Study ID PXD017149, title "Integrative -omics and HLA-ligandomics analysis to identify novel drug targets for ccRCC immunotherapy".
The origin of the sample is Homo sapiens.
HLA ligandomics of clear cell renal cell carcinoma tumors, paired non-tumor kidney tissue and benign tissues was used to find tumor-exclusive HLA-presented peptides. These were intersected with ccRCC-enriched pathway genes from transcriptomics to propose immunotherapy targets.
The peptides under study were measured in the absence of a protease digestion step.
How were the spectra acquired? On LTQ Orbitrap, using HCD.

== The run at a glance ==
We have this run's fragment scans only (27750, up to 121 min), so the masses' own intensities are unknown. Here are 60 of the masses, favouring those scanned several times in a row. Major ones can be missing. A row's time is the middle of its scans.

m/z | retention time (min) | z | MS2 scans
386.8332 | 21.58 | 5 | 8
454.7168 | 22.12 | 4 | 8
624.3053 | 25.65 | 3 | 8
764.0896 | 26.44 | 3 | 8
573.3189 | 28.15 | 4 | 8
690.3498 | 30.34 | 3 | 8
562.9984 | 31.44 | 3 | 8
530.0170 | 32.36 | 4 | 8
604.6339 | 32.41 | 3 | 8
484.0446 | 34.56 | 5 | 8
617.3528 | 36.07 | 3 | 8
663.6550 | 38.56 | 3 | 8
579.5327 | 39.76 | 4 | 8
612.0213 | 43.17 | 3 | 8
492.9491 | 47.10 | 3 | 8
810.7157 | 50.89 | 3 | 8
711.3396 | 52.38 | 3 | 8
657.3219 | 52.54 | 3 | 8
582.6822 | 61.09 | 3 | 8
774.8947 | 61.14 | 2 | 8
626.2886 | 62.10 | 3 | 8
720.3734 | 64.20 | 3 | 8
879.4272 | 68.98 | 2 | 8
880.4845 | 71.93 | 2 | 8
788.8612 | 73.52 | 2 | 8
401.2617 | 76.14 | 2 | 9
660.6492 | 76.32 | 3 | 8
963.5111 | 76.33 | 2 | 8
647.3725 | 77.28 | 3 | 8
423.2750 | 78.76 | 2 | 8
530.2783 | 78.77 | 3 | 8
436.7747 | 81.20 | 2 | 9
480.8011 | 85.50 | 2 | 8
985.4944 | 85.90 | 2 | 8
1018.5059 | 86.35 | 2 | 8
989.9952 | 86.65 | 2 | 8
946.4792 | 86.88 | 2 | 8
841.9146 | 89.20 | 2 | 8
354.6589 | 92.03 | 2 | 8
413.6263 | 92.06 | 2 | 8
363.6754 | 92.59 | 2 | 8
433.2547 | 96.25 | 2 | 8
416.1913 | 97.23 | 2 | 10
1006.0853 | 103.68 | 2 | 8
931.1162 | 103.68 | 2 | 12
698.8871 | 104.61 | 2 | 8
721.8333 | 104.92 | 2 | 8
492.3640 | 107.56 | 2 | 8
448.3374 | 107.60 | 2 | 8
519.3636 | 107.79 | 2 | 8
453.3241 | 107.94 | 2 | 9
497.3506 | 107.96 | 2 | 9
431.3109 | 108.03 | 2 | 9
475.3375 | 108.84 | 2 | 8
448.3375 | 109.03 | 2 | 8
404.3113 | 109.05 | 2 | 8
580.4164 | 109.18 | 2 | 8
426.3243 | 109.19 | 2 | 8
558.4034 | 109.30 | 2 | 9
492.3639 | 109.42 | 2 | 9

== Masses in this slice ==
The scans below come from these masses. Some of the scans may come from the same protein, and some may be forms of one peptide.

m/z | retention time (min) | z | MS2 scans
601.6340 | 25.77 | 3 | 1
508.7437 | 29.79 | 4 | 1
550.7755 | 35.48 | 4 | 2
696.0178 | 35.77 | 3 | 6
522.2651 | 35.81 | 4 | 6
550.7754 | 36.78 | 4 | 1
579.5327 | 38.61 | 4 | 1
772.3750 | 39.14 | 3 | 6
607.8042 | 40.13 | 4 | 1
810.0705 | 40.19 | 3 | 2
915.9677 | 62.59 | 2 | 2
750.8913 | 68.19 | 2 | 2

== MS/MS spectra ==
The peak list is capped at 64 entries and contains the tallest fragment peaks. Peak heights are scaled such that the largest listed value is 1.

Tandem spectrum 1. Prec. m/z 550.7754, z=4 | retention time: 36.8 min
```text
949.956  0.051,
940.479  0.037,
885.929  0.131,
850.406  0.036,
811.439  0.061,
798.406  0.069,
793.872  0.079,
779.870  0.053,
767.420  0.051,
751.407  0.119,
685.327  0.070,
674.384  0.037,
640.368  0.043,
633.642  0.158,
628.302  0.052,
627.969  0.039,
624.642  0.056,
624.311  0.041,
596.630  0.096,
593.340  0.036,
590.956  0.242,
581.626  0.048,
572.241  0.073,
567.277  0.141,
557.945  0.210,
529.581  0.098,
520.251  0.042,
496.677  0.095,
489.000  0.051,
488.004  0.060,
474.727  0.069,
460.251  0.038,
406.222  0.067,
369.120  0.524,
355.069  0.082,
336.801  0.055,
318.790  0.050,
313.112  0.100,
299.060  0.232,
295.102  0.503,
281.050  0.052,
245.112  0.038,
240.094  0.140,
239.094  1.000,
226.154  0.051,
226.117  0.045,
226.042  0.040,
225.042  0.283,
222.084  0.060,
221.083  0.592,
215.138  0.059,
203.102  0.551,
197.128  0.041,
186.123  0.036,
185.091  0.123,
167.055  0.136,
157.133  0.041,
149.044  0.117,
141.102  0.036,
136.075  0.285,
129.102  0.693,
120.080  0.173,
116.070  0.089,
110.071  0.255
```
Putative IDs:
- NTRKPVDEYKDCHLAQVPS	very likely
Annotated peaks: 110.071 = imm. H, 136.075 = imm. Y, 185.091 = y2-18, 203.102 = y2, 406.222 = b7^2, 529.581 = b13^3, 567.277 = b14^3, 590.956 = b15^3, 633.642 = b16^3, 751.407 = y7, 793.872 = b13^2, 811.439 = b7, 850.406 = b14^2, 885.929 = b15^2, 940.479 = b8, 949.956 = b16^2

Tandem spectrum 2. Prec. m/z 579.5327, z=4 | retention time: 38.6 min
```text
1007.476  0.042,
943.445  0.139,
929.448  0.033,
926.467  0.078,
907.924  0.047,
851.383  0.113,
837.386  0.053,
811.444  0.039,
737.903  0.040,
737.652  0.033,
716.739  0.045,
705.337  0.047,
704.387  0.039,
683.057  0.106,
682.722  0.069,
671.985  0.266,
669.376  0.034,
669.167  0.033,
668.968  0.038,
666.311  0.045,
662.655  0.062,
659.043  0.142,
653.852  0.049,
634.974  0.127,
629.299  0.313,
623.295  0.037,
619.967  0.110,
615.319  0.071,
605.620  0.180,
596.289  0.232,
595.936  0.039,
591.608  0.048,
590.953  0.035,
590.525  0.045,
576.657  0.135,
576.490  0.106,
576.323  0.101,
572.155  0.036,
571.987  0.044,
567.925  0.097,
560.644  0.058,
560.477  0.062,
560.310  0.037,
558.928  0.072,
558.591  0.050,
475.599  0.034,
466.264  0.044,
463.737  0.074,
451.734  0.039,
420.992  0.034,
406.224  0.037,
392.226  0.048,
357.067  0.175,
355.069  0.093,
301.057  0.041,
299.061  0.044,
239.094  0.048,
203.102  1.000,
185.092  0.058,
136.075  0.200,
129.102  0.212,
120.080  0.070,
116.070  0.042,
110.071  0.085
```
Against scan 1, the neutral mass is about 115.03 Da heavier. Recurring here: scan 1's y2. Moved by the same mass, divided by the ion's charge: that scan's b7 to 926.467 (b8 here), b7^2 to 463.737 (b8^2 here), b13^2 to 851.383 (b14^2 here), b13^3 to 567.925 (b14^3 here), b14^2 to 907.924 (b15^2 here).
Putative IDs:
- DNTRKPVDEYKDCHLAQVPS	very likely
Annotated peaks: 110.071 = imm. H, 136.075 = imm. Y, 185.092 = y2-18, 203.102 = y2, 406.224 = b7^2, 463.737 = b8^2, 567.925 = b14^3, 605.620 = b15^3, 615.319 = b5, 629.299 = b16^3, 671.985 = b17^3, 811.444 = b7, 837.386 = y8-17, 851.383 = b14^2, 907.924 = b15^2, 926.467 = b8, 943.445 = b16^2, 1007.476 = b17^2

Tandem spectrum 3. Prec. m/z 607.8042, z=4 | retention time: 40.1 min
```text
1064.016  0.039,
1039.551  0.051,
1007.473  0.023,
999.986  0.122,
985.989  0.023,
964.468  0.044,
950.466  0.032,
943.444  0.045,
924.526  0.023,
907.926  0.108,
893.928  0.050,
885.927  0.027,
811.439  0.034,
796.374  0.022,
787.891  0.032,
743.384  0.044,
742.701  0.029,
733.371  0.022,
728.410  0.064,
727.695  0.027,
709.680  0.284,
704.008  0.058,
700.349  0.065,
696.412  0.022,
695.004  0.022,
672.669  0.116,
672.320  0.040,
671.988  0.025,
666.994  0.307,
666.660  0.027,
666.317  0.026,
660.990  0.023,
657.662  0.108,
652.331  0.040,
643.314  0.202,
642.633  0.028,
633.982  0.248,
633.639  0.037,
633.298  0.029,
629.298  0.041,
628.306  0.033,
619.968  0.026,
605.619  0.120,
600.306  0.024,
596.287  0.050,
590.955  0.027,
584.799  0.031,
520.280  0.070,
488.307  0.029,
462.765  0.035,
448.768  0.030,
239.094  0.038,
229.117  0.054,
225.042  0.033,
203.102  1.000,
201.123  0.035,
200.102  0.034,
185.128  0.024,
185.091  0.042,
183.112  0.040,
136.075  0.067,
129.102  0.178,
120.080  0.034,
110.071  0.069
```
Against scan 2, this peptide measures about 113.09 Da heavier. Recurring here: scan 2's y2. Shifted by that mass, divided by the ion's charge: that scan's b5 to 728.410 (b6 here), b7 to 924.526 (b8 here), b7^2 to 462.765 (b8^2 here), b8 to 1039.551 (b9 here), b8^2 to 520.280 (b9^2 here).
Putative IDs:
- LDNTRKPVDEYKDCHLAQVPS	near certain
Annotated peaks: 110.071 = imm. H, 136.075 = imm. Y, 185.091 = y2-18, 185.128 = internal LA, 200.102 = internal AQ, 201.123 = a2, 203.102 = y2, 229.117 = b2, 462.765 = b8^2, 520.280 = b9^2, 584.799 = b10^2, 600.306 = b5, 605.619 = b15^3, 643.314 = b16^3, 666.994 = b17^3, 709.680 = b18^3, 728.410 = b6, 742.701 = b19^3, 787.891 = b13^2, 907.926 = b15^2, 924.526 = b8, 964.468 = b16^2, 999.986 = b17^2, 1039.551 = b9, 1064.016 = b18^2

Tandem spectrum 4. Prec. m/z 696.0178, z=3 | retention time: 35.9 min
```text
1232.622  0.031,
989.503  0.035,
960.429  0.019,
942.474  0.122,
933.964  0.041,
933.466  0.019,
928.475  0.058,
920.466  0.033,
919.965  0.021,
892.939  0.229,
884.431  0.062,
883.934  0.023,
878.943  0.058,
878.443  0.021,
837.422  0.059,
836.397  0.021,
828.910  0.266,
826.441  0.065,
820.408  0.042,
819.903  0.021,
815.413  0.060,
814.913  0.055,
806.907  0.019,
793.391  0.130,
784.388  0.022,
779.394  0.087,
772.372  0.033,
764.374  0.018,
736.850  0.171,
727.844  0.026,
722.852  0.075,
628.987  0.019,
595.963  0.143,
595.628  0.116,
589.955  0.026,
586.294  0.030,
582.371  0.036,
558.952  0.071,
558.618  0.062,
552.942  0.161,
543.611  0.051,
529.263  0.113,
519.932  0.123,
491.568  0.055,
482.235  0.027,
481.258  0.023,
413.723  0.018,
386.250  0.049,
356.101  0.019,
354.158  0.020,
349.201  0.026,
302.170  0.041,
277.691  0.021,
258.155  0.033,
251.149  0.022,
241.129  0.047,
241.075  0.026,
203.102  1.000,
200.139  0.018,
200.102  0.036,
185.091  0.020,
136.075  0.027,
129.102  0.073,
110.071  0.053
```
Against scan 1, the neutral mass is about 114.04 Da lighter. Shared peaks include scan 1's y2. Moved by the same mass, divided by the ion's charge: that scan's b7^2 to 349.201 (b6^2 here), b8 to 826.441 (b7 here), b13^2 to 736.850 (b12^2 here), b14^2 to 793.391 (b13^2 here), b15^2 to 828.910 (b14^2 here).
Putative IDs:
- TRKPVDEYKDCHLAQVPS	near certain
Annotated peaks: 110.071 = imm. H, 136.075 = imm. Y, 185.091 = y2-18, 200.102 = internal AQ, 203.102 = y2, 241.075 = internal CH, 241.129 = b2-17, 251.149 = internal HL, 258.155 = b2, 302.170 = y3, 349.201 = b6^2, 354.158 = internal CHL, 356.101 = internal DCH, 386.250 = b3, 413.723 = b7^2, 582.371 = b5, 727.844 = b12-18^2, 736.850 = b12^2, 784.388 = b13-18^2, 793.391 = b13^2, 819.903 = b14-18^2, 826.441 = b7, 828.910 = b14^2, 883.934 = b15-18^2, 884.431 = b15-17^2, 892.939 = b15^2, 933.466 = b16-18^2, 933.964 = b16-17^2, 942.474 = b16^2, 989.503 = b8, 1232.622 = b10

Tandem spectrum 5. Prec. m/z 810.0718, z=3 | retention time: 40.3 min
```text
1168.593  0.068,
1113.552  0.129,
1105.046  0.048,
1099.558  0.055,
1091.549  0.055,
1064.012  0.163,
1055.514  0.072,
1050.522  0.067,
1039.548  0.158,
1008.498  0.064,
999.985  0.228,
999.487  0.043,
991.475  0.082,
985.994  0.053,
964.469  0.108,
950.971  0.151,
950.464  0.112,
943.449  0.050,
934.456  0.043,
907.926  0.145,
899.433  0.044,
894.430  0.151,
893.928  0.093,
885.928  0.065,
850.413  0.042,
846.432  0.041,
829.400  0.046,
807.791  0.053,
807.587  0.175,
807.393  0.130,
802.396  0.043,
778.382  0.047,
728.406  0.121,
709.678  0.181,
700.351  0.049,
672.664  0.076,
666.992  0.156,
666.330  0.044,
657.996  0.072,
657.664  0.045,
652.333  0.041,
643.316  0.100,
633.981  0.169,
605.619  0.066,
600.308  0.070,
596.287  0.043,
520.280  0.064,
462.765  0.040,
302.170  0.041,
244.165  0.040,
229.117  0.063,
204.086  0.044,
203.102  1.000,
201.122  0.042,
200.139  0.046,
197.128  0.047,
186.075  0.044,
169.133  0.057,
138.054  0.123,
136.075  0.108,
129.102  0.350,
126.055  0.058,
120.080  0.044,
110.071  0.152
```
The same neutral mass as scan 3, in a different charge state and at about the same time. Shared peaks include that scan's b8^2, b9, b9^2, b15^2, b16^2, b17^2, b18^2 and y2.
Putative IDs:
- LDNTRKPVDEYKDCHLAQVPS	near certain
Annotated peaks: 110.071 = imm. H, 136.075 = imm. Y, 169.133 = internal PV-28, 197.128 = internal PV, 201.122 = a2, 203.102 = y2, 229.117 = b2, 302.170 = y3, 462.765 = b8^2, 520.280 = b9^2, 600.308 = b5, 666.330 = b11^2, 728.406 = b6, 907.926 = b15^2, 964.469 = b16^2, 991.475 = b17-17^2, 999.985 = b17^2, 1039.548 = b9, 1064.012 = b18^2, 1105.046 = b19-17^2, 1113.552 = b19^2, 1168.593 = b10

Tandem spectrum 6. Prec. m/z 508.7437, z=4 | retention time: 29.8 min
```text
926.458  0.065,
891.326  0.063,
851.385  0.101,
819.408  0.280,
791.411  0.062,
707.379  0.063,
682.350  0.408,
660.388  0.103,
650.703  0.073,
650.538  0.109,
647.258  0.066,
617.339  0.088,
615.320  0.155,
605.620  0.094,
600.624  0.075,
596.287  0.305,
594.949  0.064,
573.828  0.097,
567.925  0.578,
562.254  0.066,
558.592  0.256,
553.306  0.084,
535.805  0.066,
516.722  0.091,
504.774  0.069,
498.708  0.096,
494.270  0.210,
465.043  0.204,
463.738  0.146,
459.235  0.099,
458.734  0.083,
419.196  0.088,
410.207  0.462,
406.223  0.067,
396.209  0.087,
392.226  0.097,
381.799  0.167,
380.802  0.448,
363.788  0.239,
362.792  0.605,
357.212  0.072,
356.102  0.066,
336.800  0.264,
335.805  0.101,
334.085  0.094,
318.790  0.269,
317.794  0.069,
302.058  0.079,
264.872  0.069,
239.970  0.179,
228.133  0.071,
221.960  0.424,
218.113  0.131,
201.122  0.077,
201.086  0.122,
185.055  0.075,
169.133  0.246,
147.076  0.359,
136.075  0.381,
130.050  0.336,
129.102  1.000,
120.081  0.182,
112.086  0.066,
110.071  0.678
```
Compared with scan 2, this peptide measures about 283.16 Da lighter. The peaks in common include that scan's b5, b7^2, b8, b8^2, b14^2, b14^3 and b15^3.
Putative IDs:
- DNTRKPVDEYKDCHLAQ	very likely
Annotated peaks: 110.071 = imm. H, 112.086 = imm. R-17, 130.050 = y1-17, 136.075 = imm. Y, 147.076 = y1, 201.086 = y2-17, 218.113 = y2, 356.102 = internal DCH, 406.223 = b7^2, 463.738 = b8^2, 567.925 = b14^3, 605.620 = b15^3, 615.320 = b5, 851.385 = b14^2, 926.458 = b8

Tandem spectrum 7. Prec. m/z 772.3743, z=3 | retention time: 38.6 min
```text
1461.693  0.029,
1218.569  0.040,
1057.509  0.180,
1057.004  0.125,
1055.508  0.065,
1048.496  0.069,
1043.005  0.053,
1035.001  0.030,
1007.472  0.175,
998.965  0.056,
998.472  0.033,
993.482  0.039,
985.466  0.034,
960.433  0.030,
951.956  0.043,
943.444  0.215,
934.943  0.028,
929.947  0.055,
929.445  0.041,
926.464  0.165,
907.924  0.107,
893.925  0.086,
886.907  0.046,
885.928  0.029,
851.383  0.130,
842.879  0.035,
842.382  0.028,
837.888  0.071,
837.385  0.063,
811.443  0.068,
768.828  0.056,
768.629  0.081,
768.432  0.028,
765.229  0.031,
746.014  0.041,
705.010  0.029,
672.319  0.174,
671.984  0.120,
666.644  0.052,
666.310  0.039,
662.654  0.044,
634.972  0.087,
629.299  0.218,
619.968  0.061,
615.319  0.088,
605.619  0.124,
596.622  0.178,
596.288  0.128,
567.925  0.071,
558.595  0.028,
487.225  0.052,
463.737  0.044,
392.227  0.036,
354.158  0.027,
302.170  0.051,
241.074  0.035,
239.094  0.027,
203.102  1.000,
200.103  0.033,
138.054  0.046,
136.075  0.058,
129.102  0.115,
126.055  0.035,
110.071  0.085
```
Same neutral mass as scan 2, in a different charge state and at about the same time. The peaks in common include that scan's b7, b8, b8^2, b14^2, b15^2, b16^2, b17^2 and y2.
Putative IDs:
- DNTRKPVDEYKDCHLAQVPS	near certain
Annotated peaks: 110.071 = imm. H, 136.075 = imm. Y, 200.103 = internal AQ, 203.102 = y2, 241.074 = internal CH, 302.170 = y3, 354.158 = internal CHL, 463.737 = b8^2, 487.225 = b4, 615.319 = b5, 811.443 = b7, 837.385 = y8-17, 842.382 = b14-18^2, 842.879 = b14-18^2 iso1, 851.383 = b14^2, 907.924 = b15^2, 926.464 = b8, 943.444 = b16^2, 998.472 = b17-18^2, 998.965 = b17-17^2, 1007.472 = b17^2, 1035.001 = y18-17^2, 1048.496 = b18-17^2, 1055.508 = b9, 1057.004 = b18^2, 1057.509 = b18^2 iso1, 1218.569 = b10, 1461.693 = b12

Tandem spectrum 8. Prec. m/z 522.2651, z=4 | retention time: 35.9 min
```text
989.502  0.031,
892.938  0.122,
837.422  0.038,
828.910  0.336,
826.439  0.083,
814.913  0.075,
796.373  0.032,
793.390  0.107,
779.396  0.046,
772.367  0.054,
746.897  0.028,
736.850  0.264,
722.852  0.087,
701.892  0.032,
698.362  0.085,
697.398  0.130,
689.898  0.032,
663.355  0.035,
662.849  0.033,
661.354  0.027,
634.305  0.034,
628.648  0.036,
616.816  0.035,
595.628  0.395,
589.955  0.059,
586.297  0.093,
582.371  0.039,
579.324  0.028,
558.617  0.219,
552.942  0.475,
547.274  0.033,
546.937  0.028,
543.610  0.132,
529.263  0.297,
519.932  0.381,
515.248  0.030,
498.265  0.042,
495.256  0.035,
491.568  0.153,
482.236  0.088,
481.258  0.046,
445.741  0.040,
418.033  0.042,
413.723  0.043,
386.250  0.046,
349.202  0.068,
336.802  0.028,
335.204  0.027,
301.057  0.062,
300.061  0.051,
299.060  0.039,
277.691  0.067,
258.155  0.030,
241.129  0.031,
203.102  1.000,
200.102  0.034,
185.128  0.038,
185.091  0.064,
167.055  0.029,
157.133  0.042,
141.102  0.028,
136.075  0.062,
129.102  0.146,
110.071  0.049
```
Same neutral mass as scan 4, at another charge and at about the same time. Shared peaks include that scan's b7, b7^2, b8, b12^2, b13^2, b14^2, b15^2 and y2.
Putative IDs:
- TRKPVDEYKDCHLAQVPS	near certain
Annotated peaks: 110.071 = imm. H, 136.075 = imm. Y, 157.133 = internal LA-28, 185.091 = y2-18, 185.128 = internal LA, 200.102 = internal AQ, 203.102 = y2, 241.129 = b2-17, 258.155 = b2, 349.202 = b6^2, 386.250 = b3, 413.723 = b7^2, 491.568 = b12^3, 495.256 = b8^2, 529.263 = b13^3, 552.942 = b14^3, 582.371 = b5, 595.628 = b15^3, 616.816 = b10^2, 628.648 = b16^3, 697.398 = b6, 736.850 = b12^2, 793.390 = b13^2, 826.439 = b7, 828.910 = b14^2, 892.938 = b15^2, 989.502 = b8

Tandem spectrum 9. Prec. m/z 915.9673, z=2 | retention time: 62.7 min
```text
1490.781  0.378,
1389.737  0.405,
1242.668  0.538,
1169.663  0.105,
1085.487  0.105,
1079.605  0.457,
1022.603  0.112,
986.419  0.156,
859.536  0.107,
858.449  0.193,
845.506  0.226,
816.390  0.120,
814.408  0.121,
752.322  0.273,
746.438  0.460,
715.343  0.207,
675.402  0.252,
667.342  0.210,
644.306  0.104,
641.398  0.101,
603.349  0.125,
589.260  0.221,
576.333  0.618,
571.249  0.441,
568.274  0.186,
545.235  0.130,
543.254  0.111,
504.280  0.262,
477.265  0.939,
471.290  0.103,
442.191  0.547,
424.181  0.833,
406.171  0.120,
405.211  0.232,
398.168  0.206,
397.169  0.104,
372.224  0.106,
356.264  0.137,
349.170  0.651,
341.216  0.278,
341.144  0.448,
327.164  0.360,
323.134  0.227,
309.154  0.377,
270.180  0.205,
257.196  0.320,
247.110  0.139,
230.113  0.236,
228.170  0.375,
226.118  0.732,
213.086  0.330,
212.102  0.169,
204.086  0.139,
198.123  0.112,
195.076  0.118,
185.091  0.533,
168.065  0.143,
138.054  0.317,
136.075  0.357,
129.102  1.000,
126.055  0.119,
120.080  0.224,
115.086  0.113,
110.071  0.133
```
Putative IDs:
- DPQTFYYAVAVVKKDS	near certain
Annotated peaks: 120.080 = imm. F, 136.075 = imm. Y, 185.091 = a2, 195.076 = b2-18, 198.123 = internal PQ-28, 212.102 = internal QT-18, 213.086 = b2, 226.118 = internal PQ, 228.170 = internal VK, 230.113 = internal QT, 257.196 = internal KK, 270.180 = internal VAV, 309.154 = internal PQT-18, 323.134 = b3-18, 327.164 = internal PQT, 341.144 = b3, 341.216 = internal AVAV, 349.170 = y3, 356.264 = internal VKK, 372.224 = internal KKD, 398.168 = internal YYA, 405.211 = internal YAVA, 424.181 = b4-18, 442.191 = b4, 471.290 = internal VKKD, 477.265 = y4, 545.235 = internal FYYA, 571.249 = b5-18, 576.333 = y5, 589.260 = b5, 675.402 = y6, 746.438 = y7, 752.322 = b6, 845.506 = y8, 858.449 = y15^2, 986.419 = b8, 1079.605 = y10, 1085.487 = b9, 1242.668 = y11, 1389.737 = y12, 1490.781 = y13

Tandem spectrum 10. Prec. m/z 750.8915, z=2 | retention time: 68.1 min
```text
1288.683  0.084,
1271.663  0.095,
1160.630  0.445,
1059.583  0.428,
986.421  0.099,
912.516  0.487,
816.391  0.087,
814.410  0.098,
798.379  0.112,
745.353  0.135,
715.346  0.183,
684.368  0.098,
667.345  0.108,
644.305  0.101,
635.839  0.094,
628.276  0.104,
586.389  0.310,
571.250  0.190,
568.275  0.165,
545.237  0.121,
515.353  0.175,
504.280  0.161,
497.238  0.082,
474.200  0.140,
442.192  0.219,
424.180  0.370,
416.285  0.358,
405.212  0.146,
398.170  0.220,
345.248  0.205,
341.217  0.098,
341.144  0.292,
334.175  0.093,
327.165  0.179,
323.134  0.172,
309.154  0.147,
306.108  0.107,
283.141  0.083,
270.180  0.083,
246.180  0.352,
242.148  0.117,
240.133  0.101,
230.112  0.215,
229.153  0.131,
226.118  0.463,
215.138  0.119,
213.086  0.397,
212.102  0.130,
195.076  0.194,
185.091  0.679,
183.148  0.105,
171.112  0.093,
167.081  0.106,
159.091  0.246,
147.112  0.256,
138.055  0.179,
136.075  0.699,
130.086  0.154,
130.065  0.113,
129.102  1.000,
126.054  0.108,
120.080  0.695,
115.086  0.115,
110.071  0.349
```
Relative to scan 9, the neutral mass is about 330.15 Da lighter. The peaks in common include scan 9's b2, b3, b4 and b8. Shifted by that mass: scan 9's y4 to 147.112 (y1 here), y5 to 246.180 (y2 here), y6 to 345.248 (y3 here), y7 to 416.285 (y4 here), y8 to 515.353 (y5 here).
Putative IDs:
- DPQTFYYAVAVVK	near certain
Annotated peaks: 120.080 = imm. F, 129.102 = y1-18, 130.086 = y1-17, 136.075 = imm. Y, 147.112 = y1, 171.112 = internal AV, 185.091 = a2, 195.076 = b2-18, 212.102 = internal QT-18, 213.086 = b2, 226.118 = internal PQ, 229.153 = y2-17, 230.112 = internal QT, 242.148 = internal AVA, 246.180 = y2, 270.180 = internal VAV, 309.154 = internal PQT-18, 323.134 = b3-18, 327.165 = internal PQT, 334.175 = internal YAV, 341.144 = b3, 341.217 = internal AVAV, 345.248 = y3, 398.170 = internal YYA, 405.212 = internal YAVA, 416.285 = y4, 424.180 = b4-18, 442.192 = b4, 474.200 = internal FYY, 497.238 = internal YYAV, 515.353 = y5, 545.237 = internal FYYA, 571.250 = b5-18, 586.389 = y6, 635.839 = y11-18^2, 684.368 = y12-18^2, 912.516 = y8, 986.421 = b8, 1059.583 = y9, 1160.630 = y10, 1271.663 = y11-17, 1288.683 = y11

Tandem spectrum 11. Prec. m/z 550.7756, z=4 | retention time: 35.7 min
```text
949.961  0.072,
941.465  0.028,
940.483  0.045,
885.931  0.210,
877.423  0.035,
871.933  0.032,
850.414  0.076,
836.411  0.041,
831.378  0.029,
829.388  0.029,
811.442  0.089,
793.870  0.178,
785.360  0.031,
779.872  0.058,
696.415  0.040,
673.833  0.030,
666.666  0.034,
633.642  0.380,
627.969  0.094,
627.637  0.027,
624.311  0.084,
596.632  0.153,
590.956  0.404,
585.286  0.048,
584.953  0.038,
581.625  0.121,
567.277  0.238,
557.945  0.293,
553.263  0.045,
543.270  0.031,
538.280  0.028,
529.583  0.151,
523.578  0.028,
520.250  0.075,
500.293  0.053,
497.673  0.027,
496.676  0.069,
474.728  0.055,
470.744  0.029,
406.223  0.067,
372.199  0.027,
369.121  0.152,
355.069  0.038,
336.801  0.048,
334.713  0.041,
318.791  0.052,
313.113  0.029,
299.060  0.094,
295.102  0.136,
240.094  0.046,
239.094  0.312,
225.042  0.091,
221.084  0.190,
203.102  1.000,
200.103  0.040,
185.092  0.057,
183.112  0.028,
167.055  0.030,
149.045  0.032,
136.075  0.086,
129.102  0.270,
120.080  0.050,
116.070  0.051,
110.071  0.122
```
The same precursor as scan 1. Shared peaks include scan 1's b13^3, b14^2, b14^3, b15^2, b15^3, b16^2, b16^3 and y2.
Putative IDs:
- NTRKPVDEYKDCHLAQVPS	near certain
Annotated peaks: 110.071 = imm. H, 136.075 = imm. Y, 185.092 = y2-18, 200.103 = internal AQ, 203.102 = y2, 372.199 = b3, 406.223 = b7^2, 470.744 = b8^2, 500.293 = b4, 529.583 = b13^3, 543.270 = b9-18^2, 567.277 = b14^3, 590.956 = b15^3, 633.642 = b16^3, 666.666 = b17^3, 673.833 = b11^2, 696.415 = b6, 785.360 = b13-17^2, 793.870 = b13^2, 811.442 = b7, 836.411 = y8-18, 850.414 = b14^2, 877.423 = b15-17^2, 885.931 = b15^2, 940.483 = b8, 949.961 = b16^2

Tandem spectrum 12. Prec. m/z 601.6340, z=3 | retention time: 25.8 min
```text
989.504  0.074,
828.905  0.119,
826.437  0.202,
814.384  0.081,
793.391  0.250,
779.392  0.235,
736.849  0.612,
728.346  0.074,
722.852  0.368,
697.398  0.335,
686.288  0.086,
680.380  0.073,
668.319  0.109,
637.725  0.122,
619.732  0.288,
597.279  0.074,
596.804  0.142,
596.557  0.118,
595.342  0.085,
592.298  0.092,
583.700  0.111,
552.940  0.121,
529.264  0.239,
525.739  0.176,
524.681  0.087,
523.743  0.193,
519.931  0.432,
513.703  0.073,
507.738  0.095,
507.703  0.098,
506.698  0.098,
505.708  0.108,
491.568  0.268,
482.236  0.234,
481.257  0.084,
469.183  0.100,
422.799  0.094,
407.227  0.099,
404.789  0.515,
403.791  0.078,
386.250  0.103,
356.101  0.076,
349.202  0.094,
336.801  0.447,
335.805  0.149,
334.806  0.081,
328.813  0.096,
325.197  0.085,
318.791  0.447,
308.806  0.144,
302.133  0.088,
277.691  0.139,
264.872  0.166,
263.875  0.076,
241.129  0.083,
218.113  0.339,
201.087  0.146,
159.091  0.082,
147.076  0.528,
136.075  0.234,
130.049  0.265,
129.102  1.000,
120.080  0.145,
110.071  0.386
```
Relative to scan 6, this peptide measures about 229.07 Da lighter. Recurring here: scan 6's y1 and y2. Moved by the same mass, divided by the ion's charge: scan 6's b5 to 386.250 (b3 here), b8 to 697.398 (b6 here), b8^2 to 349.202 (b6^2 here), b14^2 to 736.849 (b12^2 here).
Putative IDs:
- TRKPVDEYKDCHLAQ	near certain
Annotated peaks: 110.071 = imm. H, 130.049 = y1-17, 136.075 = imm. Y, 147.076 = y1, 201.087 = y2-17, 218.113 = y2, 241.129 = b2-17, 349.202 = b6^2, 356.101 = internal DCH, 386.250 = b3, 469.183 = internal DCHL, 668.319 = b11^2, 686.288 = y6, 697.398 = b6, 736.849 = b12^2, 793.391 = b13^2, 814.384 = y7, 826.437 = b7, 828.905 = b14^2, 989.504 = b8

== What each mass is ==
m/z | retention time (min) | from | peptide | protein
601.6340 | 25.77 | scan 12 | TRKPVDEYKDCHLAQ | TF
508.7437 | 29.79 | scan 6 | DNTRKPVDEYKDCHLAQ | TF
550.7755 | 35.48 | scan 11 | NTRKPVDEYKDCHLAQVPS | TF
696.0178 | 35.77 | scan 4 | TRKPVDEYKDCHLAQVPS | TF
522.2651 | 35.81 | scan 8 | TRKPVDEYKDCHLAQVPS | TF
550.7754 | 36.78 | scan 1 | NTRKPVDEYKDCHLAQVPS | TF
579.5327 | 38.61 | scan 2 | DNTRKPVDEYKDCHLAQVPS | TF
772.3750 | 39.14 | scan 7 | DNTRKPVDEYKDCHLAQVPS | TF
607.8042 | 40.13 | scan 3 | LDNTRKPVDEYKDCHLAQVPS | TF
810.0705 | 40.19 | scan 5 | LDNTRKPVDEYKDCHLAQVPS | TF
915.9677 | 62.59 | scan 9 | DPQTFYYAVAVVKKDS | TF
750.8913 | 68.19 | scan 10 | DPQTFYYAVAVVK | TF

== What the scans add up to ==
- Scans 1, 2, 3, 4, 5, 6, 7, 8, 9, 10, 11 and 12: 8 peptides of Serotransferrin (TF, P02787). These scans cover residues 109-124 and 247-267 of its 698 residues.